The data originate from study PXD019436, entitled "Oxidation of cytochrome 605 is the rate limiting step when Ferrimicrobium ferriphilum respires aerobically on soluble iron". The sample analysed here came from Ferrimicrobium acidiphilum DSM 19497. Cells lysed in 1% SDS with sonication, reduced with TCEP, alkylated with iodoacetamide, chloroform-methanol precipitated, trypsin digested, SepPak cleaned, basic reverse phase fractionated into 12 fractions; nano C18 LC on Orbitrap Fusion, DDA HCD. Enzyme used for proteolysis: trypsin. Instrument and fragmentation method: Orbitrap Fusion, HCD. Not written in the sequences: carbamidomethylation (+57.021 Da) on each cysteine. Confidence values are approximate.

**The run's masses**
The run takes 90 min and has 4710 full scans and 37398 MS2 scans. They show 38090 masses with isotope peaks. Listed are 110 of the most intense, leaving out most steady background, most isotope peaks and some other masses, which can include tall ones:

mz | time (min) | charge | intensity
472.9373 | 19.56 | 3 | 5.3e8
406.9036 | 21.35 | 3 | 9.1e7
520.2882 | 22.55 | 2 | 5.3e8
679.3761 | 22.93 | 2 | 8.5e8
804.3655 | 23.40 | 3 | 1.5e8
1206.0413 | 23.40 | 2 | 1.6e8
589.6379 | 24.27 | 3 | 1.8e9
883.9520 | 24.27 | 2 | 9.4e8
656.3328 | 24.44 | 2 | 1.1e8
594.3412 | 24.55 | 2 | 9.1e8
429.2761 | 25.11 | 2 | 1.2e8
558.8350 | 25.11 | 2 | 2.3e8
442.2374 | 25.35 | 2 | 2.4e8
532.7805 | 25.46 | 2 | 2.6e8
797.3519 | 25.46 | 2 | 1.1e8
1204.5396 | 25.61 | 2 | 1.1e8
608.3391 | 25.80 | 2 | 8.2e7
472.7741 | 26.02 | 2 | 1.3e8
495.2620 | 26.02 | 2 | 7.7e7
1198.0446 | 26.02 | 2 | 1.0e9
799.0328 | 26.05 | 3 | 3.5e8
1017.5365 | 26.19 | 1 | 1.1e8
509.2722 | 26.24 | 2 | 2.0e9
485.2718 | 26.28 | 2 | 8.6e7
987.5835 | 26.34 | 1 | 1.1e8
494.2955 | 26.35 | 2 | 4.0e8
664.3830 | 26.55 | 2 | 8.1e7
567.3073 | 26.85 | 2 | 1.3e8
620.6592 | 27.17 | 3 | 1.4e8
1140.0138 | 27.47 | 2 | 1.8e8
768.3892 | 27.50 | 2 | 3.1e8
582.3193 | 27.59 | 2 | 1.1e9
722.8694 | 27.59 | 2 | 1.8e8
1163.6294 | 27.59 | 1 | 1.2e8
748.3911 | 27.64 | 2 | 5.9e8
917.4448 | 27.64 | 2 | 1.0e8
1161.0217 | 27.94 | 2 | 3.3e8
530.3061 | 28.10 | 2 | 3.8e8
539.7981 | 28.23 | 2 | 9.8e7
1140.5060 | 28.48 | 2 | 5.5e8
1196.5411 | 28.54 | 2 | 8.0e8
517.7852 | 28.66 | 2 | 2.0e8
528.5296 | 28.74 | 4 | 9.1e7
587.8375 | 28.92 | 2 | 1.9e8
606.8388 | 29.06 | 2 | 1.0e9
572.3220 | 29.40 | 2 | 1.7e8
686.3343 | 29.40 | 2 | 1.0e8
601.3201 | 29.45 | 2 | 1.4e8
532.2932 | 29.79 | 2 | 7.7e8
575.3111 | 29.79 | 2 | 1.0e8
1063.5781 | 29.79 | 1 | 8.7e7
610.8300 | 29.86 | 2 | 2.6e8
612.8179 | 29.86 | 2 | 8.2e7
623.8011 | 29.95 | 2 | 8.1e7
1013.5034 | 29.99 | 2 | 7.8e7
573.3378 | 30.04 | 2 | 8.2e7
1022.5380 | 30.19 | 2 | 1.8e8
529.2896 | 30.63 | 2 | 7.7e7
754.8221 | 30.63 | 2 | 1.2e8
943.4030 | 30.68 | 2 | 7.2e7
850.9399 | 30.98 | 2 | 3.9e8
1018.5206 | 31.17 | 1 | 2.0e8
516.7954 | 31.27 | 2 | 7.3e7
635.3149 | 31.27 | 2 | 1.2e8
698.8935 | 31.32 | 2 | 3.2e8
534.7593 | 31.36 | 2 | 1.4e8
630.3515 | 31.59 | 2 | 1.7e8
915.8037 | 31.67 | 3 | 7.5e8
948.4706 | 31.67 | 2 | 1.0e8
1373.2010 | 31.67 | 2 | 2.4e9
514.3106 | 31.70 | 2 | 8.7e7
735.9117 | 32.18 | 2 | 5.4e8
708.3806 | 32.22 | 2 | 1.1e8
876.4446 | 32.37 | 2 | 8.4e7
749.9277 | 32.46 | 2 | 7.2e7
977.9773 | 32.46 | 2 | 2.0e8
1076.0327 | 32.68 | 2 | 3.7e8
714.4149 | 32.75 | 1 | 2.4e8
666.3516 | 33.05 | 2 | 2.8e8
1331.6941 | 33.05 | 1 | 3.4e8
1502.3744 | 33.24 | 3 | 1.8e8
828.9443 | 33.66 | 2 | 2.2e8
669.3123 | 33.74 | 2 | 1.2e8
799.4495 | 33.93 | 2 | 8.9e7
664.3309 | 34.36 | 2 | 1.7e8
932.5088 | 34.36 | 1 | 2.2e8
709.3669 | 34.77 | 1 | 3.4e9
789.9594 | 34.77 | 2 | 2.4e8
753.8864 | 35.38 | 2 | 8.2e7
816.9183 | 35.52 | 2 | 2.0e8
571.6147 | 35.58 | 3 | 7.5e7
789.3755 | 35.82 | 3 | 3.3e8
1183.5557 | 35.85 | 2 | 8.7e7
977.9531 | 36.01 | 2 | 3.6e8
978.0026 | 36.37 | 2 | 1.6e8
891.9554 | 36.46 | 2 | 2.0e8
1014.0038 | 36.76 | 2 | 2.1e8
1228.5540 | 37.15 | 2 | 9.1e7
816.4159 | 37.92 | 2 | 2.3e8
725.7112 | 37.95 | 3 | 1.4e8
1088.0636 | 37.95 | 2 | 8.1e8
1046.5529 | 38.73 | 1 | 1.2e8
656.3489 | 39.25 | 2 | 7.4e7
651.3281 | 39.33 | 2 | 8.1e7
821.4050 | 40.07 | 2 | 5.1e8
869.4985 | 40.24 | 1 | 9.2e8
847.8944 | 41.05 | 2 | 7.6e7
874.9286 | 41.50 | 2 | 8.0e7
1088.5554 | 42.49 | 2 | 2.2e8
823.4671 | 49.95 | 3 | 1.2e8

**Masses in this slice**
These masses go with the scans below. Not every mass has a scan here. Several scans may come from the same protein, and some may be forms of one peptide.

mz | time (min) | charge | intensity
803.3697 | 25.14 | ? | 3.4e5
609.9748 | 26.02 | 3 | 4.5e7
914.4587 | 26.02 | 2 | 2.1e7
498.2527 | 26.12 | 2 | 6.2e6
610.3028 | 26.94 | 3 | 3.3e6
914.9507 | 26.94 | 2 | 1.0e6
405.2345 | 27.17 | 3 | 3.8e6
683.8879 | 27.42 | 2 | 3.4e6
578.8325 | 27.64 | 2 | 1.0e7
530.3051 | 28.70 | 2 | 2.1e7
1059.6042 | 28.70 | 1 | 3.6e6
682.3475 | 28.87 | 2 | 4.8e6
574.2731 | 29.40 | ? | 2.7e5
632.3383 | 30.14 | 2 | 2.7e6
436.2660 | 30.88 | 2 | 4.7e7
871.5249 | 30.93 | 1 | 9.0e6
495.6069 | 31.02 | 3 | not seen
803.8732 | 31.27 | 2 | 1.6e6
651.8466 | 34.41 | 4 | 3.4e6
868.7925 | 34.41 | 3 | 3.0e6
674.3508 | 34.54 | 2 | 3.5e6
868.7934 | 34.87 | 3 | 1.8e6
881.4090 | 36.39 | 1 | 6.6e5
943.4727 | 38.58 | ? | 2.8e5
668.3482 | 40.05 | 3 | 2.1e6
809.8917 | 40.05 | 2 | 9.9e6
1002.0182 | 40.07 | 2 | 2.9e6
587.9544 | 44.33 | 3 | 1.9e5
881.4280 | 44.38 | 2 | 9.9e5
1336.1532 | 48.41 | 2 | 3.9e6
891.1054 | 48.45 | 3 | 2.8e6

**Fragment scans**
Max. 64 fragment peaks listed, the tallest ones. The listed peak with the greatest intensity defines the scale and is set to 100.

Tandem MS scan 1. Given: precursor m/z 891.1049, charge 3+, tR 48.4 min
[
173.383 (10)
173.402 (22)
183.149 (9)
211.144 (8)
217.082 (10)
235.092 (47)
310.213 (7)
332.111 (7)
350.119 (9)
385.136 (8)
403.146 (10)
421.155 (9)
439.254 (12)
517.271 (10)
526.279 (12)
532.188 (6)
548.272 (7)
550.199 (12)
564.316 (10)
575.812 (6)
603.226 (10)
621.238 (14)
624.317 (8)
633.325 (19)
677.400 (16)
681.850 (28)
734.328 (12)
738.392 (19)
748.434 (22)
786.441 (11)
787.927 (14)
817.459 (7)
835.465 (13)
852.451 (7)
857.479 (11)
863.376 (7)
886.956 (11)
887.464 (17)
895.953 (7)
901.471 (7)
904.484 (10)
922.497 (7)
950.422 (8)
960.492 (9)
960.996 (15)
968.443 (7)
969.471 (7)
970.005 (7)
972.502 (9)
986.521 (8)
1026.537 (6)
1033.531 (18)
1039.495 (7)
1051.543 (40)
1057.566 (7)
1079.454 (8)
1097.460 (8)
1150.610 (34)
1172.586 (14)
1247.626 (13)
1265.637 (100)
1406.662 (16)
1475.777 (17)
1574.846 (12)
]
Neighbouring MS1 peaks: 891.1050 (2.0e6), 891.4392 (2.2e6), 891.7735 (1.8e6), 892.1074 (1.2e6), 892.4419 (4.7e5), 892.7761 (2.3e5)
Likeliest peptide: ILAHELASSEVDPLVESFLAEADSE
Certainty: firm
Source protein: ATP synthase subunit b (atpF, A0A0D8FWR0)
Peak labels:
[
173.383 (10) none
173.402 (22) none
183.149 (9) int PL-CO
211.144 (8) int PL
217.082 (10) y2-H2O
235.092 (47) y2
310.213 (7) int PLV
332.111 (7) y3-H2O
350.119 (9) y3
385.136 (8) none
403.146 (10) y4-H2O
421.155 (9) y4
439.254 (12) int PLVE
517.271 (10) b10-H2O++
526.279 (12) b10++
532.188 (6) y5-H2O
548.272 (7) none
550.199 (12) y5
564.316 (10) b5
575.812 (6) b11++
603.226 (10) y6-H2O
621.238 (14) y6
624.317 (8) b12-H2O++
633.325 (19) b12++
677.400 (16) b6
681.850 (28) b13++
734.328 (12) y7
738.392 (19) b14++
748.434 (22) b7
786.441 (11) none
787.927 (14) b15++
817.459 (7) b8-H2O
835.465 (13) b8
852.451 (7) b16++
857.479 (11) none
863.376 (7) y8-H2O
886.956 (11) b17-H2O++
887.464 (17) b17-H2O++ M+1
895.953 (7) b17++
901.471 (7) none
904.484 (10) b9-H2O
922.497 (7) b9
950.422 (8) y9-H2O
960.492 (9) b18-H2O++
960.996 (15) b18-H2O++ M+1
968.443 (7) none
969.471 (7) none
970.005 (7) none
972.502 (9) none
986.521 (8) none
1026.537 (6) none
1033.531 (18) b10-H2O
1039.495 (7) none
1051.543 (40) b10
1057.566 (7) none
1079.454 (8) y10-H2O
1097.460 (8) y10
1150.610 (34) b11
1172.586 (14) none
1247.626 (13) b12-H2O
1265.637 (100) b12
1406.662 (16) y13
1475.777 (17) b14
1574.846 (12) b15
]

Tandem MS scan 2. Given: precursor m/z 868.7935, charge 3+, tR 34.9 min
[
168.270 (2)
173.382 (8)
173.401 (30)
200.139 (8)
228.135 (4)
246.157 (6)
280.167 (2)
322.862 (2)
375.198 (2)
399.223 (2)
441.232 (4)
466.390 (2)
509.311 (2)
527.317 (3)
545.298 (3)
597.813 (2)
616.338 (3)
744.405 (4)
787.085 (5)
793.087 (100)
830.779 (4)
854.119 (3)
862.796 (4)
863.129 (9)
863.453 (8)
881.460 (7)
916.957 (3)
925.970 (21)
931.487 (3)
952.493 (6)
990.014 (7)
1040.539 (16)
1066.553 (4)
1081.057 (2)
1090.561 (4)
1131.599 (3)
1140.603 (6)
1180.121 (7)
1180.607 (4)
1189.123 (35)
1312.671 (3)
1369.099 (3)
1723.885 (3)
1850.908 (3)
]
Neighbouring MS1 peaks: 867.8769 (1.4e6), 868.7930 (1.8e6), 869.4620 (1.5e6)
Likeliest peptide: NLPTVTKPTSQ(+0.98)LEELAHQAAVEAR
Certainty: good
Source protein: Cysteine-rich secretory protein family protein (FEAC_13360, A0A0D8FV72)
Peak labels:
[
168.270 (2) none
173.382 (8) none
173.401 (30) none
200.139 (8) a2
228.135 (4) b2
246.157 (6) y2
280.167 (2) none
322.862 (2) none
375.198 (2) y3
399.223 (2) int PTVT
441.232 (4) y8++
466.390 (2) none
509.311 (2) none
527.317 (3) int PTVTK
545.298 (3) y5
597.813 (2) y11++
616.338 (3) y6
744.405 (4) y7
787.085 (5) none
793.087 (100) y22+++
830.779 (4) y23+++
854.119 (3) none
862.796 (4) precursor-H2O+++
863.129 (9) precursor-NH3+++
863.453 (8) y8-H2O
881.460 (7) y8
916.957 (3) y17-H2O++
925.970 (21) y17++
931.487 (3) none
952.493 (6) y9
990.014 (7) y18++
1040.539 (16) y19++
1066.553 (4) none
1081.057 (2) y20-H2O++
1090.561 (4) none
1131.599 (3) y21-H2O++
1140.603 (6) y21++
1180.121 (7) b22++
1180.607 (4) y22-NH3++
1189.123 (35) y22++
1312.671 (3) none
1369.099 (3) none
1723.885 (3) b16
1850.908 (3) y17
]

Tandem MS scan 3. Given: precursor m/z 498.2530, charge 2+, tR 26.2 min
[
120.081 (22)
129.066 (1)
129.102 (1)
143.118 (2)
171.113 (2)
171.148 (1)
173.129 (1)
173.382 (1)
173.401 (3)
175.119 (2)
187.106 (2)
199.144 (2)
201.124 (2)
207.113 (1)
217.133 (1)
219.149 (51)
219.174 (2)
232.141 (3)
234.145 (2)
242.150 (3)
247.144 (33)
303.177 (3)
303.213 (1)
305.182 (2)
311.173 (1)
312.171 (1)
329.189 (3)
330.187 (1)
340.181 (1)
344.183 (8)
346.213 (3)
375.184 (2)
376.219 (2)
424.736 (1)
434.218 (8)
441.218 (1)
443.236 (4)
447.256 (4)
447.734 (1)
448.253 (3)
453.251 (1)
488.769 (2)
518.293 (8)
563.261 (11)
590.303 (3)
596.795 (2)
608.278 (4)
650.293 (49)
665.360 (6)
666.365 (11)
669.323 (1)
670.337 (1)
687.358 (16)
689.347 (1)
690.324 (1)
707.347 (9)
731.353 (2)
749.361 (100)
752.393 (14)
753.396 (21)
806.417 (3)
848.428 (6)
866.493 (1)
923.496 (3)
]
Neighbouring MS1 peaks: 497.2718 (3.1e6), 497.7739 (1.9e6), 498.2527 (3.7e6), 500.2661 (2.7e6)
Likeliest peptide: FVVSEMAGR
Certainty: firm
Source protein: Citramalate synthase (leuA2, A0A0D8FW24)
Peak labels:
[
120.081 (22) immonium F
129.066 (1) none
129.102 (1) none
143.118 (2) none
171.113 (2) none
171.148 (1) int VV-CO
173.129 (1) none
173.382 (1) none
173.401 (3) none
175.119 (2) y1
187.106 (2) int VS
199.144 (2) int VV
201.124 (2) none
207.113 (1) none
217.133 (1) none
219.149 (51) a2
219.174 (2) none
232.141 (3) y2
234.145 (2) none
242.150 (3) none
247.144 (33) b2
303.177 (3) y3
303.213 (1) none
305.182 (2) none
311.173 (1) none
312.171 (1) none
329.189 (3) none
330.187 (1) none
340.181 (1) none
344.183 (8) none
346.213 (3) b3
375.184 (2) y7++
376.219 (2) none
424.736 (1) none
434.218 (8) y4
441.218 (1) none
443.236 (4) none
447.256 (4) none
447.734 (1) none
448.253 (3) none
453.251 (1) none
488.769 (2) none
518.293 (8) none
563.261 (11) y5
590.303 (3) none
596.795 (2) none
608.278 (4) none
650.293 (49) y6
665.360 (6) none
666.365 (11) none
669.323 (1) none
670.337 (1) none
687.358 (16) none
689.347 (1) none
690.324 (1) none
707.347 (9) none
731.353 (2) y7-H2O
749.361 (100) y7
752.393 (14) none
753.396 (21) none
806.417 (3) none
848.428 (6) y8
866.493 (1) none
923.496 (3) none
]
Probable co-eluting peptide: AGLSFAAAASK, 2+, precursor 497.27. Ions: 129.07 = b2, 234.15 = y2, 242.15 = b3, 305.18 = y3, 376.22 = y4, 447.26 = y5, 518.29 = y6, 665.36 = y7, 752.39 = y8

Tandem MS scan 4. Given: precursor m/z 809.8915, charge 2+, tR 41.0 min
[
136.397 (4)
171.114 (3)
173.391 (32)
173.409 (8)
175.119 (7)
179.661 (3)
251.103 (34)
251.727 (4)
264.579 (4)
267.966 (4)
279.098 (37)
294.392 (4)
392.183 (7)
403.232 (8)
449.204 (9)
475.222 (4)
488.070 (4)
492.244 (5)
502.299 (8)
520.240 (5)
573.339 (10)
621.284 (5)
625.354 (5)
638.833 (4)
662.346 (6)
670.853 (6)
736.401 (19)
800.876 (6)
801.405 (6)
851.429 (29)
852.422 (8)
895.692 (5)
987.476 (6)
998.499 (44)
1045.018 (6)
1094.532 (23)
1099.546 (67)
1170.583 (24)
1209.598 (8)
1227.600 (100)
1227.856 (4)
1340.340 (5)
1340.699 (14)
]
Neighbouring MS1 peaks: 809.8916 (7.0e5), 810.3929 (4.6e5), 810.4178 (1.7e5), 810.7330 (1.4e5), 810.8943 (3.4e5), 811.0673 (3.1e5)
Likeliest peptide: DYLGATFDYAVIDR
Certainty: firm
Source protein: Putative dihydroneopterin aldolase (folB, A0A0D8FUL9)
Peak labels:
[
136.397 (4) none
171.114 (3) int LG
173.391 (32) none
173.409 (8) none
175.119 (7) y1
179.661 (3) none
251.103 (34) a2
251.727 (4) none
264.579 (4) none
267.966 (4) none
279.098 (37) b2
294.392 (4) none
392.183 (7) b3
403.232 (8) y3
449.204 (9) b4
475.222 (4) none
488.070 (4) none
492.244 (5) a5
502.299 (8) y4
520.240 (5) b5
573.339 (10) y5
621.284 (5) b6
625.354 (5) none
638.833 (4) none
662.346 (6) none
670.853 (6) y12++
736.401 (19) y6
800.876 (6) none
801.405 (6) none
851.429 (29) y7
852.422 (8) none
895.692 (5) none
987.476 (6) none
998.499 (44) y8
1045.018 (6) none
1094.532 (23) none
1099.546 (67) y9
1170.583 (24) y10
1209.598 (8) y11-H2O
1227.600 (100) y11
1227.856 (4) none
1340.340 (5) none
1340.699 (14) y12
]

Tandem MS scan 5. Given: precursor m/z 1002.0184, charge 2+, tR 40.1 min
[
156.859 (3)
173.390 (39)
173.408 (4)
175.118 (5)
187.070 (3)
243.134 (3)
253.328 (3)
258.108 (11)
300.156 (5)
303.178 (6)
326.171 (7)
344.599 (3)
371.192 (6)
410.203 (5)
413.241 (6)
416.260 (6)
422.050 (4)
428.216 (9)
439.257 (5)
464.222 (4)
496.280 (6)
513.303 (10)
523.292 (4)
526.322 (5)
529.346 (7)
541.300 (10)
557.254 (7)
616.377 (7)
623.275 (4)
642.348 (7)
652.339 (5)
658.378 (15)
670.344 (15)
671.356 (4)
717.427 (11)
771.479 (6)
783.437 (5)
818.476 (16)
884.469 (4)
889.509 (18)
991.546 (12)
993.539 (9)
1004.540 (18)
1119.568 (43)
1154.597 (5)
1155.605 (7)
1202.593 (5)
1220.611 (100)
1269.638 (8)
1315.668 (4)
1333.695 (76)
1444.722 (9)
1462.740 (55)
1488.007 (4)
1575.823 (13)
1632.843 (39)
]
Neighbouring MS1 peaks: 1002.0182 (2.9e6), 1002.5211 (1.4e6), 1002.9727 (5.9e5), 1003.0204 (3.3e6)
Likeliest peptide: AGELGLELTDDATTSLLQR
Certainty: firm
Source protein: Citramalate synthase (leuA2, A0A0D8FW24)
Peak labels:
[
156.859 (3) none
173.390 (39) none
173.408 (4) none
175.118 (5) y1
187.070 (3) int GE
243.134 (3) int EL
253.328 (3) none
258.108 (11) b3
300.156 (5) int GEL
303.178 (6) y2
326.171 (7) none
344.599 (3) none
371.192 (6) b4
410.203 (5) b5-H2O
413.241 (6) int ELGL
416.260 (6) y3
422.050 (4) none
428.216 (9) b5
439.257 (5) none
464.222 (4) none
496.280 (6) none
513.303 (10) a6
523.292 (4) b6-H2O
526.322 (5) none
529.346 (7) y4
541.300 (10) b6
557.254 (7) none
616.377 (7) y5
623.275 (4) none
642.348 (7) a7
652.339 (5) b7-H2O
658.378 (15) none
670.344 (15) b7
671.356 (4) none
717.427 (11) y6
771.479 (6) none
783.437 (5) none
818.476 (16) y7
884.469 (4) b9
889.509 (18) y8
991.546 (12) none
993.539 (9) none
1004.540 (18) y9
1119.568 (43) y10
1154.597 (5) none
1155.605 (7) none
1202.593 (5) y11-H2O
1220.611 (100) y11
1269.638 (8) none
1315.668 (4) none
1333.695 (76) y12
1444.722 (9) y13-H2O
1462.740 (55) y13
1488.007 (4) none
1575.823 (13) y14
1632.843 (39) y15
]

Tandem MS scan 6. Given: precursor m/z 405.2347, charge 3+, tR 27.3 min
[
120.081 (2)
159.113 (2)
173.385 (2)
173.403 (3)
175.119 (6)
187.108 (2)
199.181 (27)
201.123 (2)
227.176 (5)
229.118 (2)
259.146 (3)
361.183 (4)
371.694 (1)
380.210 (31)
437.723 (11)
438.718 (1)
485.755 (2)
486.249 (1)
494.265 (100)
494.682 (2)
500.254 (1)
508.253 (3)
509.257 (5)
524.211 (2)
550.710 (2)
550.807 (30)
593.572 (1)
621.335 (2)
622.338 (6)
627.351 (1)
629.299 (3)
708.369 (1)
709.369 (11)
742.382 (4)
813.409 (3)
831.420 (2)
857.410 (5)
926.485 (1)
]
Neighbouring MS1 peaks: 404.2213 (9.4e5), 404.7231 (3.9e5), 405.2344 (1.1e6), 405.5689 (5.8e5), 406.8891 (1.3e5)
Likeliest peptide: LILDIERGQ(+0.98)R
Certainty: firm
Source protein: Putative dihydroneopterin aldolase (folB, A0A0D8FUL9)
Peak labels:
[
120.081 (2) none
159.113 (2) none
173.385 (2) none
173.403 (3) none
175.119 (6) y1
187.108 (2) none
199.181 (27) a2
201.123 (2) int LD-CO
227.176 (5) b2
229.118 (2) int LD
259.146 (3) y4++
361.183 (4) y3
371.694 (1) y6-NH3++
380.210 (31) y6++
437.723 (11) y7++
438.718 (1) none
485.755 (2) y8-NH3++
486.249 (1) none
494.265 (100) y8++
494.682 (2) none
500.254 (1) y4-NH3
508.253 (3) none
509.257 (5) none
524.211 (2) none
550.710 (2) none
550.807 (30) y9++
593.572 (1) none
621.335 (2) none
622.338 (6) none
627.351 (1) none
629.299 (3) y5-NH3
708.369 (1) none
709.369 (11) none
742.382 (4) y6-NH3
813.409 (3) none
831.420 (2) none
857.410 (5) y7-NH3
926.485 (1) none
]

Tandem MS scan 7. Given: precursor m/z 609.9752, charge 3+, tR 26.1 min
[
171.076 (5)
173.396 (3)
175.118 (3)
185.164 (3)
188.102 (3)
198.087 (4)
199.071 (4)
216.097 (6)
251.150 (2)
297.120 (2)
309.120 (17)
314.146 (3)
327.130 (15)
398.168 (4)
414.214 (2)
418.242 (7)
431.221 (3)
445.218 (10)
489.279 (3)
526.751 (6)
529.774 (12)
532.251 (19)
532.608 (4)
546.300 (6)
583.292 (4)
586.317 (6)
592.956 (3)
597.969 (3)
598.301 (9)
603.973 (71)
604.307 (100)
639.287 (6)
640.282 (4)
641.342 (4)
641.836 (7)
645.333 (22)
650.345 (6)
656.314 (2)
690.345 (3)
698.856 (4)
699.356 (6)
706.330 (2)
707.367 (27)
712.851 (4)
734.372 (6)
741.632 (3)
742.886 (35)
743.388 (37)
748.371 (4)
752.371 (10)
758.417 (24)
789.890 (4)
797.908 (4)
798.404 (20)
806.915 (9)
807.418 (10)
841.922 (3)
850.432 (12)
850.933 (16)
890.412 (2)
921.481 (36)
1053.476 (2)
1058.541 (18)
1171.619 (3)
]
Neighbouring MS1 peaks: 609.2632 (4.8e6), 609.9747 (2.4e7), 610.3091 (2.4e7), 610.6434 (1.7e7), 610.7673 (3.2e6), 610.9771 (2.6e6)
Likeliest peptide: QSQANQLHYLINNER
Certainty: firm
Source protein: Cysteine-rich secretory protein family protein (FEAC_13360, A0A0D8FV72)
Peak labels:
[
171.076 (5) none
173.396 (3) none
175.118 (3) y1
185.164 (3) none
188.102 (3) a2
198.087 (4) b2-H2O
199.071 (4) b2-NH3
216.097 (6) b2
251.150 (2) int LH
297.120 (2) none
309.120 (17) none
314.146 (3) int QAN
327.130 (15) b3-NH3
398.168 (4) b4-NH3
414.214 (2) int LHY
418.242 (7) none
431.221 (3) none
445.218 (10) b8-H2O++
489.279 (3) none
526.751 (6) b9-H2O++
529.774 (12) y8++
532.251 (19) y4
532.608 (4) none
546.300 (6) none
583.292 (4) b10-H2O++
586.317 (6) y9++
592.956 (3) none
597.969 (3) none
598.301 (9) none
603.973 (71) precursor-H2O+++
604.307 (100) precursor-NH3+++
639.287 (6) b6-H2O
640.282 (4) none
641.342 (4) y10-H2O++
641.836 (7) y10-NH3++
645.333 (22) y5
650.345 (6) y10++
656.314 (2) none
690.345 (3) none
698.856 (4) y11-NH3++
699.356 (6) y11-NH3++ M+1
706.330 (2) none
707.367 (27) y11++
712.851 (4) none
734.372 (6) y12-NH3++
741.632 (3) none
742.886 (35) y12++
743.388 (37) y12++ M+1
748.371 (4) none
752.371 (10) b7-H2O
758.417 (24) y6
789.890 (4) none
797.908 (4) y13-H2O++
798.404 (20) y13-NH3++
806.915 (9) y13++
807.418 (10) y13++ M+1
841.922 (3) y14-NH3++
850.432 (12) y14++
850.933 (16) y14++ M+1
890.412 (2) b8-NH3
921.481 (36) y7
1053.476 (2) b9-NH3
1058.541 (18) y8
1171.619 (3) y9
]

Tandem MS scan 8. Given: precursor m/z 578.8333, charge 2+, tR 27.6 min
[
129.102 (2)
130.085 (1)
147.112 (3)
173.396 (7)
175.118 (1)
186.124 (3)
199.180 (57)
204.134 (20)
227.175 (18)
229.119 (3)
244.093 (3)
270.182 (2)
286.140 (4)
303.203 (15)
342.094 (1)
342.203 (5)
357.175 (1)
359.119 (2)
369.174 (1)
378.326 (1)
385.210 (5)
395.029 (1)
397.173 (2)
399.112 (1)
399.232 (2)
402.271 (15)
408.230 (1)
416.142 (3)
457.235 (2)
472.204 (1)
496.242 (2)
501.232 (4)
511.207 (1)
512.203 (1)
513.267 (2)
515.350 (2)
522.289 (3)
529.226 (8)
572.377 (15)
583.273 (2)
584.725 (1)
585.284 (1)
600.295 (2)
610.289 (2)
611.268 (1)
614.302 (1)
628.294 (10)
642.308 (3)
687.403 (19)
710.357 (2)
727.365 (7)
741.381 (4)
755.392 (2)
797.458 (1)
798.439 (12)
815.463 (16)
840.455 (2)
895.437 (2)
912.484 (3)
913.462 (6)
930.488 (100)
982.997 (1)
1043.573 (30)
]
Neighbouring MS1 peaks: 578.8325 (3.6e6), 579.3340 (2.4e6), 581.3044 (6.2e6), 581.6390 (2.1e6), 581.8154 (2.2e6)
Likeliest peptide: ILDQDGIVVGK
Certainty: firm
Source protein: Glutamyl-tRNA(Gln) amidotransferase subunit A (gatA1, A0A0D8FW34)
Peak labels:
[
129.102 (2) y1-H2O
130.085 (1) y1-NH3
147.112 (3) y1
173.396 (7) none
175.118 (1) none
186.124 (3) y2-H2O
199.180 (57) a2
204.134 (20) y2
227.175 (18) b2
229.119 (3) int LD
244.093 (3) int DQ
270.182 (2) int GIV
286.140 (4) int DGI
303.203 (15) y3
342.094 (1) none
342.203 (5) b3
357.175 (1) int LDQ
359.119 (2) int DQD
369.174 (1) none
378.326 (1) none
385.210 (5) int DGIV
395.029 (1) none
397.173 (2) none
399.112 (1) none
399.232 (2) y8-H2O++
402.271 (15) y4
408.230 (1) y8++
416.142 (3) int DQDG
457.235 (2) y9-NH3++
472.204 (1) int LDQD
496.242 (2) none
501.232 (4) none
511.207 (1) none
512.203 (1) none
513.267 (2) none
515.350 (2) y5
522.289 (3) y10++
529.226 (8) none
572.377 (15) y6
583.273 (2) none
584.725 (1) none
585.284 (1) b5
600.295 (2) none
610.289 (2) none
611.268 (1) none
614.302 (1) none
628.294 (10) none
642.308 (3) b6
687.403 (19) y7
710.357 (2) none
727.365 (7) none
741.381 (4) none
755.392 (2) b7
797.458 (1) y8-H2O
798.439 (12) y8-NH3
815.463 (16) y8
840.455 (2) none
895.437 (2) none
912.484 (3) y9-H2O
913.462 (6) y9-NH3
930.488 (100) y9
982.997 (1) none
1043.573 (30) y10
]

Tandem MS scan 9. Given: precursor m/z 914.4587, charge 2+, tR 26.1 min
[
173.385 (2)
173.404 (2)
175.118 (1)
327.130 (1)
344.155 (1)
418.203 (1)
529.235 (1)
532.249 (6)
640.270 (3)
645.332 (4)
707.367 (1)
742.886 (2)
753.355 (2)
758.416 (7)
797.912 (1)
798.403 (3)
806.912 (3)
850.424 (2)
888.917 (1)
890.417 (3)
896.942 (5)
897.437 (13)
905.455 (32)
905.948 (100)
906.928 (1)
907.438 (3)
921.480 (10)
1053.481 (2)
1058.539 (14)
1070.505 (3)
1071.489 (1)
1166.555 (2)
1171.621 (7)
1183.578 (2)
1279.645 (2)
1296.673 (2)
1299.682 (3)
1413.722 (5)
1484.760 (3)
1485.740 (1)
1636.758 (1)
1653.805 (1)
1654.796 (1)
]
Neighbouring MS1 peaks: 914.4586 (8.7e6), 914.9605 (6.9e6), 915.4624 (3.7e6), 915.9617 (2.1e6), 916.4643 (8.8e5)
The same neutral mass as scan 7, in a different charge state and at about the same time. The peaks in common include that scan's y6, y7, y8, y9, y11++, y12++, y13++ and y14++.
Likeliest peptide: QSQANQLHYLINNER
Certainty: firm
Source protein: Cysteine-rich secretory protein family protein (FEAC_13360, A0A0D8FV72)
Peak labels:
[
173.385 (2) none
173.404 (2) none
175.118 (1) y1
327.130 (1) b3-NH3
344.155 (1) b3
418.203 (1) y3
529.235 (1) b5
532.249 (6) y4
640.270 (3) b6-NH3
645.332 (4) y5
707.367 (1) y11++
742.886 (2) y12++
753.355 (2) b7-NH3
758.416 (7) y6
797.912 (1) y13-H2O++
798.403 (3) y13-NH3++
806.912 (3) y13++
850.424 (2) y14++
888.917 (1) none
890.417 (3) b8-NH3
896.942 (5) none
897.437 (13) none
905.455 (32) precursor-H2O++
905.948 (100) precursor-NH3++
906.928 (1) none
907.438 (3) b8
921.480 (10) y7
1053.481 (2) b9-NH3
1058.539 (14) y8
1070.505 (3) b9
1071.489 (1) none
1166.555 (2) b10-NH3
1171.621 (7) y9
1183.578 (2) b10
1279.645 (2) b11-NH3
1296.673 (2) b11
1299.682 (3) y10
1413.722 (5) y11
1484.760 (3) y12
1485.740 (1) none
1636.758 (1) b14-NH3
1653.805 (1) b14
1654.796 (1) b14 M+1
]

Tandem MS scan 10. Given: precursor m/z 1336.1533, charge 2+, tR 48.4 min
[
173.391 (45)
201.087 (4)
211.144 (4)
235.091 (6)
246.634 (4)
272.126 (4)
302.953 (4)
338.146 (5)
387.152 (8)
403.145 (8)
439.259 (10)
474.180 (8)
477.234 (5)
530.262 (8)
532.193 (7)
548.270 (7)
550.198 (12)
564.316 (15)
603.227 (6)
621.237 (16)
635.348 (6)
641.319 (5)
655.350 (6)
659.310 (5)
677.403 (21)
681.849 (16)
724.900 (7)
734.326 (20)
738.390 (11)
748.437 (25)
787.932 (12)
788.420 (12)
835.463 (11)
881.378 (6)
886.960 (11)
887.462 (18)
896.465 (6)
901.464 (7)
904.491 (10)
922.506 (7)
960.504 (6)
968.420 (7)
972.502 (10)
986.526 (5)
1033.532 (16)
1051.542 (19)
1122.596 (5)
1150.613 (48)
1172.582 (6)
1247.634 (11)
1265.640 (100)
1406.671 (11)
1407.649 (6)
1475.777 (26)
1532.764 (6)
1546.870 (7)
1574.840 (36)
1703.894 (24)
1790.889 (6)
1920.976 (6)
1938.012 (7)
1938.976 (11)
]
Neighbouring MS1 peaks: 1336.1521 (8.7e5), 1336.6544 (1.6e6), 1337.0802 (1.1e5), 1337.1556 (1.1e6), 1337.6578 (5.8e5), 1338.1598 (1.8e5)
Same neutral mass as scan 1, at another charge and at about the same time. Recurring here: scan 1's b14++, b15, b15++, y2, y5, y6, y7 and y13.
Likeliest peptide: ILAHELASSEVDPLVESFLAEADSE
Certainty: firm
Source protein: ATP synthase subunit b (atpF, A0A0D8FWR0)
Peak labels:
[
173.391 (45) none
201.087 (4) int AE
211.144 (4) int PL
235.091 (6) y2
246.634 (4) none
272.126 (4) int AEA
302.953 (4) none
338.146 (5) int AHE
387.152 (8) int AEAD
403.145 (8) y4-H2O
439.259 (10) int PLVE
474.180 (8) none
477.234 (5) int ESFL
530.262 (8) none
532.193 (7) y5-H2O
548.270 (7) none
550.198 (12) y5
564.316 (15) b5
603.227 (6) y6-H2O
621.237 (16) y6
635.348 (6) none
641.319 (5) none
655.350 (6) none
659.310 (5) none
677.403 (21) b6
681.849 (16) b13++
724.900 (7) none
734.326 (20) y7
738.390 (11) b14++
748.437 (25) b7
787.932 (12) b15++
788.420 (12) none
835.463 (11) b8
881.378 (6) y8
886.960 (11) b17-H2O++
887.462 (18) b17-H2O++ M+1
896.465 (6) none
901.464 (7) none
904.491 (10) b9-H2O
922.506 (7) b9
960.504 (6) b18-H2O++
968.420 (7) y9
972.502 (10) none
986.526 (5) none
1033.532 (16) b10-H2O
1051.542 (19) b10
1122.596 (5) none
1150.613 (48) b11
1172.582 (6) none
1247.634 (11) b12-H2O
1265.640 (100) b12
1406.671 (11) y13
1407.649 (6) none
1475.777 (26) b14
1532.764 (6) none
1546.870 (7) none
1574.840 (36) b15
1703.894 (24) b16
1790.889 (6) b17
1920.976 (6) none
1938.012 (7) b18
1938.976 (11) none
]

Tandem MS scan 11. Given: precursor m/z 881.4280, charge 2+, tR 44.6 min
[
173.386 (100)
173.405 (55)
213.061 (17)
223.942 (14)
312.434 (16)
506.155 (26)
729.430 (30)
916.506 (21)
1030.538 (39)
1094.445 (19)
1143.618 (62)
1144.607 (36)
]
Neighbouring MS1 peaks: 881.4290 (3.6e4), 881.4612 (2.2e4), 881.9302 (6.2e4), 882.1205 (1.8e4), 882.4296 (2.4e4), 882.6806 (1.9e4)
Likeliest peptide: M(+15.99)NDEILDWGIAELAR
Certainty: good
Source protein: Glutamyl-tRNA(Gln) amidotransferase subunit A (gatA1, A0A0D8FW34)
Peak labels:
[
173.386 (100) none
173.405 (55) none
213.061 (17) none
223.942 (14) none
312.434 (16) none
506.155 (26) b4
729.430 (30) y7
916.506 (21) none
1030.538 (39) y9
1094.445 (19) none
1143.618 (62) y10
1144.607 (36) none
]

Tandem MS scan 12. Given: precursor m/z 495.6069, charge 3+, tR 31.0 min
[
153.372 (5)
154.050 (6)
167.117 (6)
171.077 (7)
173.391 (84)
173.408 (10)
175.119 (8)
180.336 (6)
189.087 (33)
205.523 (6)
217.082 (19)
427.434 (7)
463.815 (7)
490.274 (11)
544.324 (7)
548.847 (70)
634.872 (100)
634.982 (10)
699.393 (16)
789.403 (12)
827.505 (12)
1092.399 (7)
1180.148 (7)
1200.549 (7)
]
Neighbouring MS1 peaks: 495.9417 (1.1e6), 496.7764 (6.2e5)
Likeliest peptide: SEGDLRPLVELTR
Certainty: good
Source protein: Cobalt-precorrin-5B C(1)-methyltransferase (cbiD, A0A0D8FYE3)
Peak labels:
[
153.372 (5) none
154.050 (6) none
167.117 (6) none
171.077 (7) none
173.391 (84) none
173.408 (10) none
175.119 (8) y1
180.336 (6) none
189.087 (33) a2
205.523 (6) none
217.082 (19) b2
427.434 (7) none
463.815 (7) none
490.274 (11) none
544.324 (7) none
548.847 (70) y9++
634.872 (100) y11++
634.982 (10) none
699.393 (16) y12++
789.403 (12) none
827.505 (12) y7
1092.399 (7) none
1180.148 (7) none
1200.549 (7) none
]

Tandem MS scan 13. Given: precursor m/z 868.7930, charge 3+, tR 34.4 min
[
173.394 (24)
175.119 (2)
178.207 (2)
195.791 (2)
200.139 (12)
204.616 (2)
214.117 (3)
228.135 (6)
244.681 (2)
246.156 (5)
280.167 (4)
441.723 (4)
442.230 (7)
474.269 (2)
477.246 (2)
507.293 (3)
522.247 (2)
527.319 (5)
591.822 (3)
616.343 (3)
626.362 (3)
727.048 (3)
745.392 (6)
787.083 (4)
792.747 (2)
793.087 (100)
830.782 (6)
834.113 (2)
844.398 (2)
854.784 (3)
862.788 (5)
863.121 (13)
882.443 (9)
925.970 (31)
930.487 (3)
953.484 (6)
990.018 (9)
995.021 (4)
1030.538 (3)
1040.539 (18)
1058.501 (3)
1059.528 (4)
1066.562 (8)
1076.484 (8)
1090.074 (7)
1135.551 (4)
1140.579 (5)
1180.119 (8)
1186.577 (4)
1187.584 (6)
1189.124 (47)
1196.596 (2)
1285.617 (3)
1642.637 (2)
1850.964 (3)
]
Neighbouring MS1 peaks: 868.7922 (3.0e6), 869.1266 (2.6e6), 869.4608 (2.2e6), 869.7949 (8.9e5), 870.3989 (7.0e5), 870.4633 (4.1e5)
The same precursor as scan 2 and at about the same time. A modification may sit on another residue here, which would move the fragments between the two sites. The peaks in common include scan 2's y2, y6, y17++, y18++, y19++, y22++, y22+++ and y23+++.
Likeliest peptide: NLPTVTKPTSQLEELAHQ(+0.98)AAVEAR
Certainty: firm
Source protein: Cysteine-rich secretory protein family protein (FEAC_13360, A0A0D8FV72)
Peak labels:
[
173.394 (24) none
175.119 (2) y1
178.207 (2) none
195.791 (2) none
200.139 (12) a2
204.616 (2) none
214.117 (3) none
228.135 (6) b2
244.681 (2) none
246.156 (5) y2
280.167 (4) none
441.723 (4) y8++
442.230 (7) none
474.269 (2) y4
477.246 (2) y9++
507.293 (3) b5-H2O
522.247 (2) none
527.319 (5) int PTVTK
591.822 (3) none
616.343 (3) y6
626.362 (3) none
727.048 (3) none
745.392 (6) y7
787.083 (4) none
792.747 (2) none
793.087 (100) y22+++
830.782 (6) y23+++
834.113 (2) none
844.398 (2) none
854.784 (3) none
862.788 (5) precursor-H2O+++
863.121 (13) precursor-NH3+++
882.443 (9) y8
925.970 (31) y17++
930.487 (3) b17++
953.484 (6) y9
990.018 (9) y18++
995.021 (4) b18++
1030.538 (3) b19++
1040.539 (18) y19++
1058.501 (3) none
1059.528 (4) none
1066.562 (8) y10
1076.484 (8) none
1090.074 (7) y20++
1135.551 (4) none
1140.579 (5) none
1180.119 (8) b22++
1186.577 (4) none
1187.584 (6) none
1189.124 (47) y22++
1196.596 (2) none
1285.617 (3) none
1642.637 (2) none
1850.964 (3) none
]

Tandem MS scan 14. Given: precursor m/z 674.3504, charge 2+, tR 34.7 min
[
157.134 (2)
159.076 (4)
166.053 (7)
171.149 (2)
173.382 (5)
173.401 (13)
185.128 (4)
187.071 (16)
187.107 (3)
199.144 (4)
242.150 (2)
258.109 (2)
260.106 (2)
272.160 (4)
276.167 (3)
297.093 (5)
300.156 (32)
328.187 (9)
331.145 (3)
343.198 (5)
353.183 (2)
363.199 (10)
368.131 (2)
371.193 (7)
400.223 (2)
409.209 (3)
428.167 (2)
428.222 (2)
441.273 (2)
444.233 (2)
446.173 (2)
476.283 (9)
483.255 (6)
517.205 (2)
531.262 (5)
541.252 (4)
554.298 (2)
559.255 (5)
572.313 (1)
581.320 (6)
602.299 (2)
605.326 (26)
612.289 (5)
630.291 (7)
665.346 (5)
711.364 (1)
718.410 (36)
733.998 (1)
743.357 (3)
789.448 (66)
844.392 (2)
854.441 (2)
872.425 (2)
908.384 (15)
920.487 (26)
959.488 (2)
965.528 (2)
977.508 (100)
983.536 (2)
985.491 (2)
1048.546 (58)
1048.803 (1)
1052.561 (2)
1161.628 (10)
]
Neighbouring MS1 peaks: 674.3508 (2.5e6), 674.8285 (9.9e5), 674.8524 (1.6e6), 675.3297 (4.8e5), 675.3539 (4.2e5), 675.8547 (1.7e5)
Likeliest peptide: GELAGMAIELSTR
Certainty: firm
Source protein: ATP synthase subunit b (atpF, A0A0D8FWR0)
Peak labels:
[
157.134 (2) int LA-CO
159.076 (4) a2
166.053 (7) none
171.149 (2) none
173.382 (5) none
173.401 (13) none
185.128 (4) int LA
187.071 (16) b2
187.107 (3) none
199.144 (4) none
242.150 (2) int LAG
258.109 (2) none
260.106 (2) int AGM
272.160 (4) a3
276.167 (3) y2
297.093 (5) none
300.156 (32) b3
328.187 (9) none
331.145 (3) int AGMA
343.198 (5) a4
353.183 (2) b4-H2O
363.199 (10) y3
368.131 (2) none
371.193 (7) b4
400.223 (2) none
409.209 (3) none
428.167 (2) none
428.222 (2) none
441.273 (2) none
444.233 (2) none
446.173 (2) none
476.283 (9) y4
483.255 (6) none
517.205 (2) none
531.262 (5) a6
541.252 (4) none
554.298 (2) none
559.255 (5) b6
572.313 (1) y11-H2O++
581.320 (6) y11++
602.299 (2) a7
605.326 (26) y5
612.289 (5) none
630.291 (7) b7
665.346 (5) precursor-H2O++
711.364 (1) none
718.410 (36) y6
733.998 (1) none
743.357 (3) none
789.448 (66) y7
844.392 (2) none
854.441 (2) none
872.425 (2) b9
908.384 (15) none
920.487 (26) y8
959.488 (2) none
965.528 (2) none
977.508 (100) y9
983.536 (2) none
985.491 (2) none
1048.546 (58) y10
1048.803 (1) none
1052.561 (2) none
1161.628 (10) y11
]

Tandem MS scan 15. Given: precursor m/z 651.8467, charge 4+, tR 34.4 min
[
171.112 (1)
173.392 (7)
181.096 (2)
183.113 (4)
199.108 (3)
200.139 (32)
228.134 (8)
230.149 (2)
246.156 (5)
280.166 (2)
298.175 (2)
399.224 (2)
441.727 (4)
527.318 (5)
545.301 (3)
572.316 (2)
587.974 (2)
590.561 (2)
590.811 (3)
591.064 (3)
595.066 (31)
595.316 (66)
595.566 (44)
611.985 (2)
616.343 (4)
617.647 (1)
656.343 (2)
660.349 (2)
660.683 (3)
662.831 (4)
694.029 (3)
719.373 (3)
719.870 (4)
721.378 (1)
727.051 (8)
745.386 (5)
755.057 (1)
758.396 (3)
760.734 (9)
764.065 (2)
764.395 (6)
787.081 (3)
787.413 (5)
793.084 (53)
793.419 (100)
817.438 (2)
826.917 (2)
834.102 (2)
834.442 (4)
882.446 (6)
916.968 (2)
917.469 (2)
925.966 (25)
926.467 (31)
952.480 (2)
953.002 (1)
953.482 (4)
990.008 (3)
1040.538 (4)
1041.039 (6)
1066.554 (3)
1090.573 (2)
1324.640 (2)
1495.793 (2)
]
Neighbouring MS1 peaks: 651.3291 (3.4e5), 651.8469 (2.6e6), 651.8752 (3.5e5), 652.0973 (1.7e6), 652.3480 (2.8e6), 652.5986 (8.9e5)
The same neutral mass as scan 13, in a different charge state and at about the same time. Shared peaks include scan 13's y7, y8, y8++, y9, y17++, y18++, y19++ and y22+++.
Likeliest peptide: NLPTVTKPTSQLEELAHQ(+0.98)AAVEAR
Certainty: firm
Source protein: Cysteine-rich secretory protein family protein (FEAC_13360, A0A0D8FV72)
Peak labels:
[
171.112 (1) none
173.392 (7) none
181.096 (2) none
183.113 (4) none
199.108 (3) none
200.139 (32) a2
228.134 (8) b2
230.149 (2) none
246.156 (5) y2
280.166 (2) int PTV-H2O
298.175 (2) int PTV
399.224 (2) int PTVT
441.727 (4) y8++
527.318 (5) int PTVTK
545.301 (3) y5
572.316 (2) none
587.974 (2) none
590.561 (2) none
590.811 (3) none
591.064 (3) none
595.066 (31) y22++++
595.316 (66) y22++++ M+1
595.566 (44) y22++++ M+2
611.985 (2) none
616.343 (4) y6
617.647 (1) y17+++
656.343 (2) none
660.349 (2) y18+++
660.683 (3) y18+++ M+1
662.831 (4) y12++
694.029 (3) y19+++
719.373 (3) y13++
719.870 (4) y13++ M+1
721.378 (1) none
727.051 (8) y20+++
745.386 (5) y7
755.057 (1) none
758.396 (3) none
760.734 (9) y21+++
764.065 (2) none
764.395 (6) none
787.081 (3) b22+++
787.413 (5) b22+++ M+1
793.084 (53) y22+++
793.419 (100) y22+++ M+1
817.438 (2) b15-H2O++
826.917 (2) y15++
834.102 (2) none
834.442 (4) none
882.446 (6) y8
916.968 (2) y17-H2O++
917.469 (2) y17-H2O++ M+1
925.966 (25) y17++
926.467 (31) y17++ M+1
952.480 (2) none
953.002 (1) none
953.482 (4) y9
990.008 (3) y18++
1040.538 (4) y19++
1041.039 (6) y19++ M+1
1066.554 (3) none
1090.573 (2) none
1324.640 (2) y12
1495.793 (2) none
]

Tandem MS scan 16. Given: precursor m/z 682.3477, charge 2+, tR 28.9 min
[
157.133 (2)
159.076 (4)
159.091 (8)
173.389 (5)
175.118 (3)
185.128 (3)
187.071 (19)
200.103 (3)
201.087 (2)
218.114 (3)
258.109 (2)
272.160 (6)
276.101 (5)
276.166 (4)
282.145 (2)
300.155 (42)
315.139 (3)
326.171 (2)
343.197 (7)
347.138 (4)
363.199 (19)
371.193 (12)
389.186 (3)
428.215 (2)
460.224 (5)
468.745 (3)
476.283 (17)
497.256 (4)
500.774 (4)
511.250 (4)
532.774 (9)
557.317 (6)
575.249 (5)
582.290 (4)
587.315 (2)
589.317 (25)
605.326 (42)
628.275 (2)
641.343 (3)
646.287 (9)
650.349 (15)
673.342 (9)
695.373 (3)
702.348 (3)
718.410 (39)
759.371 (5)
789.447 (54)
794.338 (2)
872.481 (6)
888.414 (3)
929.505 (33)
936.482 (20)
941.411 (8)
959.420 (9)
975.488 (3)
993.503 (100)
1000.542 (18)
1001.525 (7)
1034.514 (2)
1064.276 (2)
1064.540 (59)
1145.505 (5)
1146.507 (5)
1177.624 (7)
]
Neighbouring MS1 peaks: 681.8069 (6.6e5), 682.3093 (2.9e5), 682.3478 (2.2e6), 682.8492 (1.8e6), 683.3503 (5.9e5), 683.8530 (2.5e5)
Compared with scan 14, this peptide measures about 15.99 Da heavier. The peaks in common include scan 14's b3, b4, y2, y3, y4, y5, y6 and y7. Shifted by that mass: that scan's b6 to 575.25, b7 to 646.29, b9 to 888.41, y8 to 936.48, y9 to 993.50.
Likeliest peptide: GELAGM(+15.99)AIELSTR
Certainty: firm
Source protein: ATP synthase subunit b (atpF, A0A0D8FWR0)
Peak labels:
[
157.133 (2) int LA-CO
159.076 (4) a2
159.091 (8) none
173.389 (5) none
175.118 (3) y1
185.128 (3) int LA
187.071 (19) b2
200.103 (3) none
201.087 (2) none
218.114 (3) none
258.109 (2) none
272.160 (6) a3
276.101 (5) int AGM(+15.99)
276.166 (4) y2
282.145 (2) b3-H2O
300.155 (42) b3
315.139 (3) none
326.171 (2) none
343.197 (7) a4
347.138 (4) int AGM(+15.99)A
363.199 (19) y3
371.193 (12) b4
389.186 (3) int LAGM(+15.99)
428.215 (2) b5
460.224 (5) none
468.745 (3) y8++
476.283 (17) y4
497.256 (4) y9++
500.774 (4) y10-CH4SO++
511.250 (4) b6-CH4SO
532.774 (9) y10++
557.317 (6) y11-CH4SO++
575.249 (5) b6
582.290 (4) b7-CH4SO
587.315 (2) y5-H2O
589.317 (25) y11++
605.326 (42) y5
628.275 (2) b7-H2O
641.343 (3) none
646.287 (9) b7
650.349 (15) precursor-CH4SO++
673.342 (9) precursor-H2O++
695.373 (3) b8-CH4SO
702.348 (3) none
718.410 (39) y6
759.371 (5) b8
789.447 (54) y7
794.338 (2) none
872.481 (6) y8-CH4SO
888.414 (3) b9
929.505 (33) y9-CH4SO
936.482 (20) y8
941.411 (8) none
959.420 (9) none
975.488 (3) y9-H2O
993.503 (100) y9
1000.542 (18) y10-CH4SO
1001.525 (7) none
1034.514 (2) none
1064.276 (2) none
1064.540 (59) y10
1145.505 (5) none
1146.507 (5) none
1177.624 (7) y11
]

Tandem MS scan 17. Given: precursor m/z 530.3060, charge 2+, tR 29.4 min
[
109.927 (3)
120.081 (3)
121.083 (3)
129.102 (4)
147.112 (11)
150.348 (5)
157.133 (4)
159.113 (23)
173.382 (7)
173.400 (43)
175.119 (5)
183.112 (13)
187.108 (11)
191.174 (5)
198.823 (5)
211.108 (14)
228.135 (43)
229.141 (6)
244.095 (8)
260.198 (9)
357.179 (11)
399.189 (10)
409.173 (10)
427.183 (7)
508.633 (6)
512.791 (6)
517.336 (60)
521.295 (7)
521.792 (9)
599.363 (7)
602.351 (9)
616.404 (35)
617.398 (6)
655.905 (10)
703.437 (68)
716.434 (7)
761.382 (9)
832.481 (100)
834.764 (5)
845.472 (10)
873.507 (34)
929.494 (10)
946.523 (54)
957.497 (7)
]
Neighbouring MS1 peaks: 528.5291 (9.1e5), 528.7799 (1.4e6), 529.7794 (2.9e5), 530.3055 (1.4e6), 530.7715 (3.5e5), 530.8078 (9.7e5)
Likeliest peptide: LNESVGSILK
Certainty: firm
Source protein: Glutathione transport system permease protein GsiC (gsiC1, A0A0D8FXV7)
Peak labels:
[
109.927 (3) none
120.081 (3) none
121.083 (3) none
129.102 (4) y1-H2O
147.112 (11) y1
150.348 (5) none
157.133 (4) none
159.113 (23) int SV-CO
173.382 (7) none
173.400 (43) none
175.119 (5) none
183.112 (13) none
187.108 (11) int SV
191.174 (5) none
198.823 (5) none
211.108 (14) b2-NH3
228.135 (43) b2
229.141 (6) none
244.095 (8) int NE
260.198 (9) y2
357.179 (11) b3
399.189 (10) none
409.173 (10) none
427.183 (7) b4-NH3
508.633 (6) none
512.791 (6) none
517.336 (60) y5
521.295 (7) none
521.792 (9) precursor-NH3++
599.363 (7) none
602.351 (9) none
616.404 (35) y6
617.398 (6) none
655.905 (10) none
703.437 (68) y7
716.434 (7) none
761.382 (9) none
832.481 (100) y8
834.764 (5) none
845.472 (10) none
873.507 (34) none
929.494 (10) y9-NH3
946.523 (54) y9
957.497 (7) none
]

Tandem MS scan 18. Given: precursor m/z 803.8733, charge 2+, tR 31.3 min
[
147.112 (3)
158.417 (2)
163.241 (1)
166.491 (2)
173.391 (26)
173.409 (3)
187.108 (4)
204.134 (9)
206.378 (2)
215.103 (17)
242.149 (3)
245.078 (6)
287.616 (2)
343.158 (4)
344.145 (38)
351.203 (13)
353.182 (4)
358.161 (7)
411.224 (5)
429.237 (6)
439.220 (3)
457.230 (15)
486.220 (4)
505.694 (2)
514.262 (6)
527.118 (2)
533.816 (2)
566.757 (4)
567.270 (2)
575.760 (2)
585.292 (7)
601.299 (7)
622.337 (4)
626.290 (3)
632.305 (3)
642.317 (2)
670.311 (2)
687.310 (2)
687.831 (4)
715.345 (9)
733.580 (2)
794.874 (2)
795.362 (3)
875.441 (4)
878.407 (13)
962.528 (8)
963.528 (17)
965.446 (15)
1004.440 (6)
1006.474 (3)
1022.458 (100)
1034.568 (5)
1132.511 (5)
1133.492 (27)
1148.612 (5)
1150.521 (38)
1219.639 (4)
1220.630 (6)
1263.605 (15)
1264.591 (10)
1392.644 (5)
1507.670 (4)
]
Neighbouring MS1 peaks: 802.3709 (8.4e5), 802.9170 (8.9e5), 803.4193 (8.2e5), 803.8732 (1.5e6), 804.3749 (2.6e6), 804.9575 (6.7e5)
Likeliest peptide: unassigned

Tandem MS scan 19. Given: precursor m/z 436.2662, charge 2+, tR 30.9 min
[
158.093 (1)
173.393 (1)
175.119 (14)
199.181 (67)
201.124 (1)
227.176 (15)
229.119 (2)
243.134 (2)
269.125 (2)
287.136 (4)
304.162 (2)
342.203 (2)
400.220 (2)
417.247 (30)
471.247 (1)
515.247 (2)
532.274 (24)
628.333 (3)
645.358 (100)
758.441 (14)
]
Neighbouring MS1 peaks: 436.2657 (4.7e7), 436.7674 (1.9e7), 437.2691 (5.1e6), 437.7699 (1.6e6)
Likeliest peptide: LILDIER
Certainty: firm
Source protein: Putative dihydroneopterin aldolase (folB, A0A0D8FUL9)
Peak labels:
[
158.093 (1) y1-NH3
173.393 (1) none
175.119 (14) y1
199.181 (67) a2
201.124 (1) int LD-CO
227.176 (15) b2
229.119 (2) int LD
243.134 (2) int IE
269.125 (2) none
287.136 (4) y2-NH3
304.162 (2) y2
342.203 (2) int ILD
400.220 (2) y3-NH3
417.247 (30) y3
471.247 (1) int LDIE
515.247 (2) y4-NH3
532.274 (24) y4
628.333 (3) y5-NH3
645.358 (100) y5
758.441 (14) y6
]

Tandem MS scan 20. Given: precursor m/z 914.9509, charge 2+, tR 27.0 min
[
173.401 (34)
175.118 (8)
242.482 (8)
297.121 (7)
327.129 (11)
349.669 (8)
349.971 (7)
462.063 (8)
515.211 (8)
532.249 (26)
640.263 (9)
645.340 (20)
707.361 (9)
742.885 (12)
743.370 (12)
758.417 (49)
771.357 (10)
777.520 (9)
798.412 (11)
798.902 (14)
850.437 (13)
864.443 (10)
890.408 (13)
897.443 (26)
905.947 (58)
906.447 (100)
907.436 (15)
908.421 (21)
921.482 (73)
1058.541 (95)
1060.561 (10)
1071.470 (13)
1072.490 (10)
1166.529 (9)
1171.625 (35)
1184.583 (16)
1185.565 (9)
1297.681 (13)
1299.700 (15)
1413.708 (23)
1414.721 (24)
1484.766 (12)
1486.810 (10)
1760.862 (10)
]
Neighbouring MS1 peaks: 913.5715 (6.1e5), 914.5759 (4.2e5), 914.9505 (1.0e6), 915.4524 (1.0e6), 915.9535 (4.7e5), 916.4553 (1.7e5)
Relative to scan 7, this peptide measures about 0.98 Da heavier. Recurring here: scan 7's y5, y6, y7, y8, y9, y11++, y12++ and y14++.
Likeliest peptide: Q(+0.98)SQANQLHYLINNER
Certainty: good
Source protein: Cysteine-rich secretory protein family protein (FEAC_13360, A0A0D8FV72)
Peak labels:
[
173.401 (34) none
175.118 (8) y1
242.482 (8) none
297.121 (7) none
327.129 (11) b3-H2O
349.669 (8) none
349.971 (7) none
462.063 (8) none
515.211 (8) y4-NH3
532.249 (26) y4
640.263 (9) b6-H2O
645.340 (20) y5
707.361 (9) y11++
742.885 (12) y12++
743.370 (12) a7
758.417 (49) y6
771.357 (10) b7
777.520 (9) none
798.412 (11) y13-NH3++
798.902 (14) none
850.437 (13) y14++
864.443 (10) none
890.408 (13) b8-H2O
897.443 (26) none
905.947 (58) precursor-H2O++
906.447 (100) precursor-NH3++
907.436 (15) none
908.421 (21) b8
921.482 (73) y7
1058.541 (95) y8
1060.561 (10) none
1071.470 (13) b9
1072.490 (10) none
1166.529 (9) none
1171.625 (35) y9
1184.583 (16) b10
1185.565 (9) none
1297.681 (13) none
1299.700 (15) y10
1413.708 (23) y11
1414.721 (24) y11 M+1
1484.766 (12) y12
1486.810 (10) none
1760.862 (10) none
]

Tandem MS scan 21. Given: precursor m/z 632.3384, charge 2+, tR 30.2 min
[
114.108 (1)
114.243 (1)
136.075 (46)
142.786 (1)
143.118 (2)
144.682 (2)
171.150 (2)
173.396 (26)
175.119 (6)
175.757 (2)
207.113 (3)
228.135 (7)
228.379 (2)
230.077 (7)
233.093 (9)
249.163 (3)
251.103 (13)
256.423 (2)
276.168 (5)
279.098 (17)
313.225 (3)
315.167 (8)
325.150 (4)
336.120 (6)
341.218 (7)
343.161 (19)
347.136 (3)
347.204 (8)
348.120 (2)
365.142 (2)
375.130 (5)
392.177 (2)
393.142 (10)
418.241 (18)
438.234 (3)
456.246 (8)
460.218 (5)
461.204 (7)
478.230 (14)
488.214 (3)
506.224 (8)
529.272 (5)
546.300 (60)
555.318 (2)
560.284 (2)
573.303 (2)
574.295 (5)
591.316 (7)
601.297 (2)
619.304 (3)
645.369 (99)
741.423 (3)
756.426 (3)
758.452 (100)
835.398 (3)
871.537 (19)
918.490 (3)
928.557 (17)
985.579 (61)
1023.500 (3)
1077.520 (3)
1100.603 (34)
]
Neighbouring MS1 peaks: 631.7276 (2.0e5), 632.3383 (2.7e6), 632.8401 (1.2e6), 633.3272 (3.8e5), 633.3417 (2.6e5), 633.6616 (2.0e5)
Likeliest peptide: YDGGLLVQAATR
Certainty: firm
Source protein: DNA ligase (ligA, A0A0D8FYL9)
Peak labels:
[
114.108 (1) none
114.243 (1) none
136.075 (46) immonium Y
142.786 (1) none
143.118 (2) none
144.682 (2) none
171.150 (2) none
173.396 (26) none
175.119 (6) y1
175.757 (2) none
207.113 (3) none
228.135 (7) int VQ
228.379 (2) none
230.077 (7) int DGG
233.093 (9) none
249.163 (3) none
251.103 (13) a2
256.423 (2) none
276.168 (5) y2
279.098 (17) b2
313.225 (3) none
315.167 (8) none
325.150 (4) none
336.120 (6) b3
341.218 (7) int LVQ
343.161 (19) int DGGL
347.136 (3) none
347.204 (8) y3
348.120 (2) none
365.142 (2) none
375.130 (5) b4-H2O
392.177 (2) none
393.142 (10) b4
418.241 (18) y4
438.234 (3) none
456.246 (8) none
460.218 (5) none
461.204 (7) none
478.230 (14) a5
488.214 (3) b5-H2O
506.224 (8) b5
529.272 (5) y5-NH3
546.300 (60) y5
555.318 (2) none
560.284 (2) none
573.303 (2) none
574.295 (5) none
591.316 (7) a6
601.297 (2) b6-H2O
619.304 (3) b6
645.369 (99) y6
741.423 (3) y7-NH3
756.426 (3) none
758.452 (100) y7
835.398 (3) none
871.537 (19) y8
918.490 (3) none
928.557 (17) y9
985.579 (61) y10
1023.500 (3) none
1077.520 (3) none
1100.603 (34) y11
]

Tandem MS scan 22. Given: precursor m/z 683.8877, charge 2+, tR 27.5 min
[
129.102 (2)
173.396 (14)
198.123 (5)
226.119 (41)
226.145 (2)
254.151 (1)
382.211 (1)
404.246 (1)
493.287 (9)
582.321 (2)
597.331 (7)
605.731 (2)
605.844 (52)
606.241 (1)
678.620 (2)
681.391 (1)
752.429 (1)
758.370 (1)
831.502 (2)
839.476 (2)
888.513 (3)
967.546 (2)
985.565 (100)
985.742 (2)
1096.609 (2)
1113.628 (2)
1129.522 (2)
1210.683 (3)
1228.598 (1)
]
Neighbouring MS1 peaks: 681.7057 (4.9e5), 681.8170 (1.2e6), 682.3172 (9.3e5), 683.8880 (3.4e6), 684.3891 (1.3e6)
Likeliest peptide: GVPQPGGSLAVVASK
Certainty: good
Source protein: Uncharacterized protein (FEAC_09110, A0A0D8FW20)
Peak labels:
[
129.102 (2) a2
173.396 (14) none
198.123 (5) int PQ-CO
226.119 (41) int PQ
226.145 (2) none
254.151 (1) b3
382.211 (1) b4
404.246 (1) y4
493.287 (9) y11++
582.321 (2) none
597.331 (7) y13-NH3++
605.731 (2) none
605.844 (52) y13++
606.241 (1) none
678.620 (2) none
681.391 (1) none
752.429 (1) none
758.370 (1) none
831.502 (2) y9
839.476 (2) none
888.513 (3) y10
967.546 (2) y11-H2O
985.565 (100) y11
985.742 (2) none
1096.609 (2) y12-NH3
1113.628 (2) y12
1129.522 (2) none
1210.683 (3) y13
1228.598 (1) none
]

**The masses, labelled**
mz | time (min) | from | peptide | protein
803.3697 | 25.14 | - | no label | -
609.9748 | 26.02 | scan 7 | QSQANQLHYLINNER | Cysteine-rich secretory protein family protein (A0A0D8FV72)
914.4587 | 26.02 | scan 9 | QSQANQLHYLINNER | Cysteine-rich secretory protein family protein (A0A0D8FV72)
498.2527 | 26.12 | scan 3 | FVVSEMAGR | leuA2
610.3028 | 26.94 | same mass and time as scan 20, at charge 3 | Q(+0.98)SQANQLHYLINNER | Cysteine-rich secretory protein family protein (A0A0D8FV72)
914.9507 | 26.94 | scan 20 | Q(+0.98)SQANQLHYLINNER | Cysteine-rich secretory protein family protein (A0A0D8FV72)
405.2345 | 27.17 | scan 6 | LILDIERGQ(+0.98)R | folB
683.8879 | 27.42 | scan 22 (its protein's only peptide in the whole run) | GVPQPGGSLAVVASK | Uncharacterized protein (A0A0D8FW20) (rests on one peptide)
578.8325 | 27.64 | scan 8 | ILDQDGIVVGK | gatA1
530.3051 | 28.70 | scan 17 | LNESVGSILK | gsiC1
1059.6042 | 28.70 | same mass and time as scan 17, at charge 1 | LNESVGSILK | gsiC1
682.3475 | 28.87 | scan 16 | GELAGM(+15.99)AIELSTR | atpF
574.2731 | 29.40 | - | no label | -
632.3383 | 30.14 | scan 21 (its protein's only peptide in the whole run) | YDGGLLVQAATR | ligA (rests on one peptide)
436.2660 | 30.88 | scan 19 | LILDIER | folB
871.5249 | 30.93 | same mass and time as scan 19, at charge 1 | LILDIER | folB
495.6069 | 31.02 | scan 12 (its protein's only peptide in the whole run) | SEGDLRPLVELTR | cbiD (rests on one peptide)
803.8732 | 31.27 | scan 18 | no label | -
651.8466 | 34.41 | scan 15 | NLPTVTKPTSQLEELAHQ(+0.98)AAVEAR | Cysteine-rich secretory protein family protein (A0A0D8FV72)
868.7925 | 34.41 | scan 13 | NLPTVTKPTSQLEELAHQ(+0.98)AAVEAR | Cysteine-rich secretory protein family protein (A0A0D8FV72)
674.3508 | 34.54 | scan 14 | GELAGMAIELSTR | atpF
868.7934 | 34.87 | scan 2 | NLPTVTKPTSQ(+0.98)LEELAHQAAVEAR | Cysteine-rich secretory protein family protein (A0A0D8FV72)
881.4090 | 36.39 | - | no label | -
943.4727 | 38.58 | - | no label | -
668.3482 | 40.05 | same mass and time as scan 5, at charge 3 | AGELGLELTDDATTSLLQR | leuA2
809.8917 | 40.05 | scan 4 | DYLGATFDYAVIDR | folB
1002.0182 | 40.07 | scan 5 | AGELGLELTDDATTSLLQR | leuA2
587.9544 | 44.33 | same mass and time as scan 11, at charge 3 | M(+15.99)NDEILDWGIAELAR | gatA1
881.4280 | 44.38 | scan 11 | M(+15.99)NDEILDWGIAELAR | gatA1
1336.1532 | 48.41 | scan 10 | ILAHELASSEVDPLVESFLAEADSE | atpF
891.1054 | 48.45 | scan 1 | ILAHELASSEVDPLVESFLAEADSE | atpF

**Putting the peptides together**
- Scans 1, 10, 14 and 16: 2 peptides of ATP synthase subunit b (atpF, A0A0D8FWR0). These scans cover residues 135-172 of its 172 residues.
- Scans 2, 7, 9, 13, 15 and 20: 2 peptides of Cysteine-rich secretory protein family protein (FEAC_13360, A0A0D8FV72). These scans cover residues 90-104 and 108-131 of its 282 residues.
- Scans 3 and 5: 2 peptides of Citramalate synthase (leuA2, A0A0D8FW24). These scans cover residues 290-298 and 305-323 of its 488 residues.
- Scans 4, 6 and 19: 3 peptides of Putative dihydroneopterin aldolase (folB, A0A0D8FUL9). These scans cover residues 35-58 of its 129 residues.
- Scans 8 and 11: 2 peptides of Glutamyl-tRNA(Gln) amidotransferase subunit A (gatA1, A0A0D8FW34). These scans cover residues 1-15 and 113-123 of its 478 residues.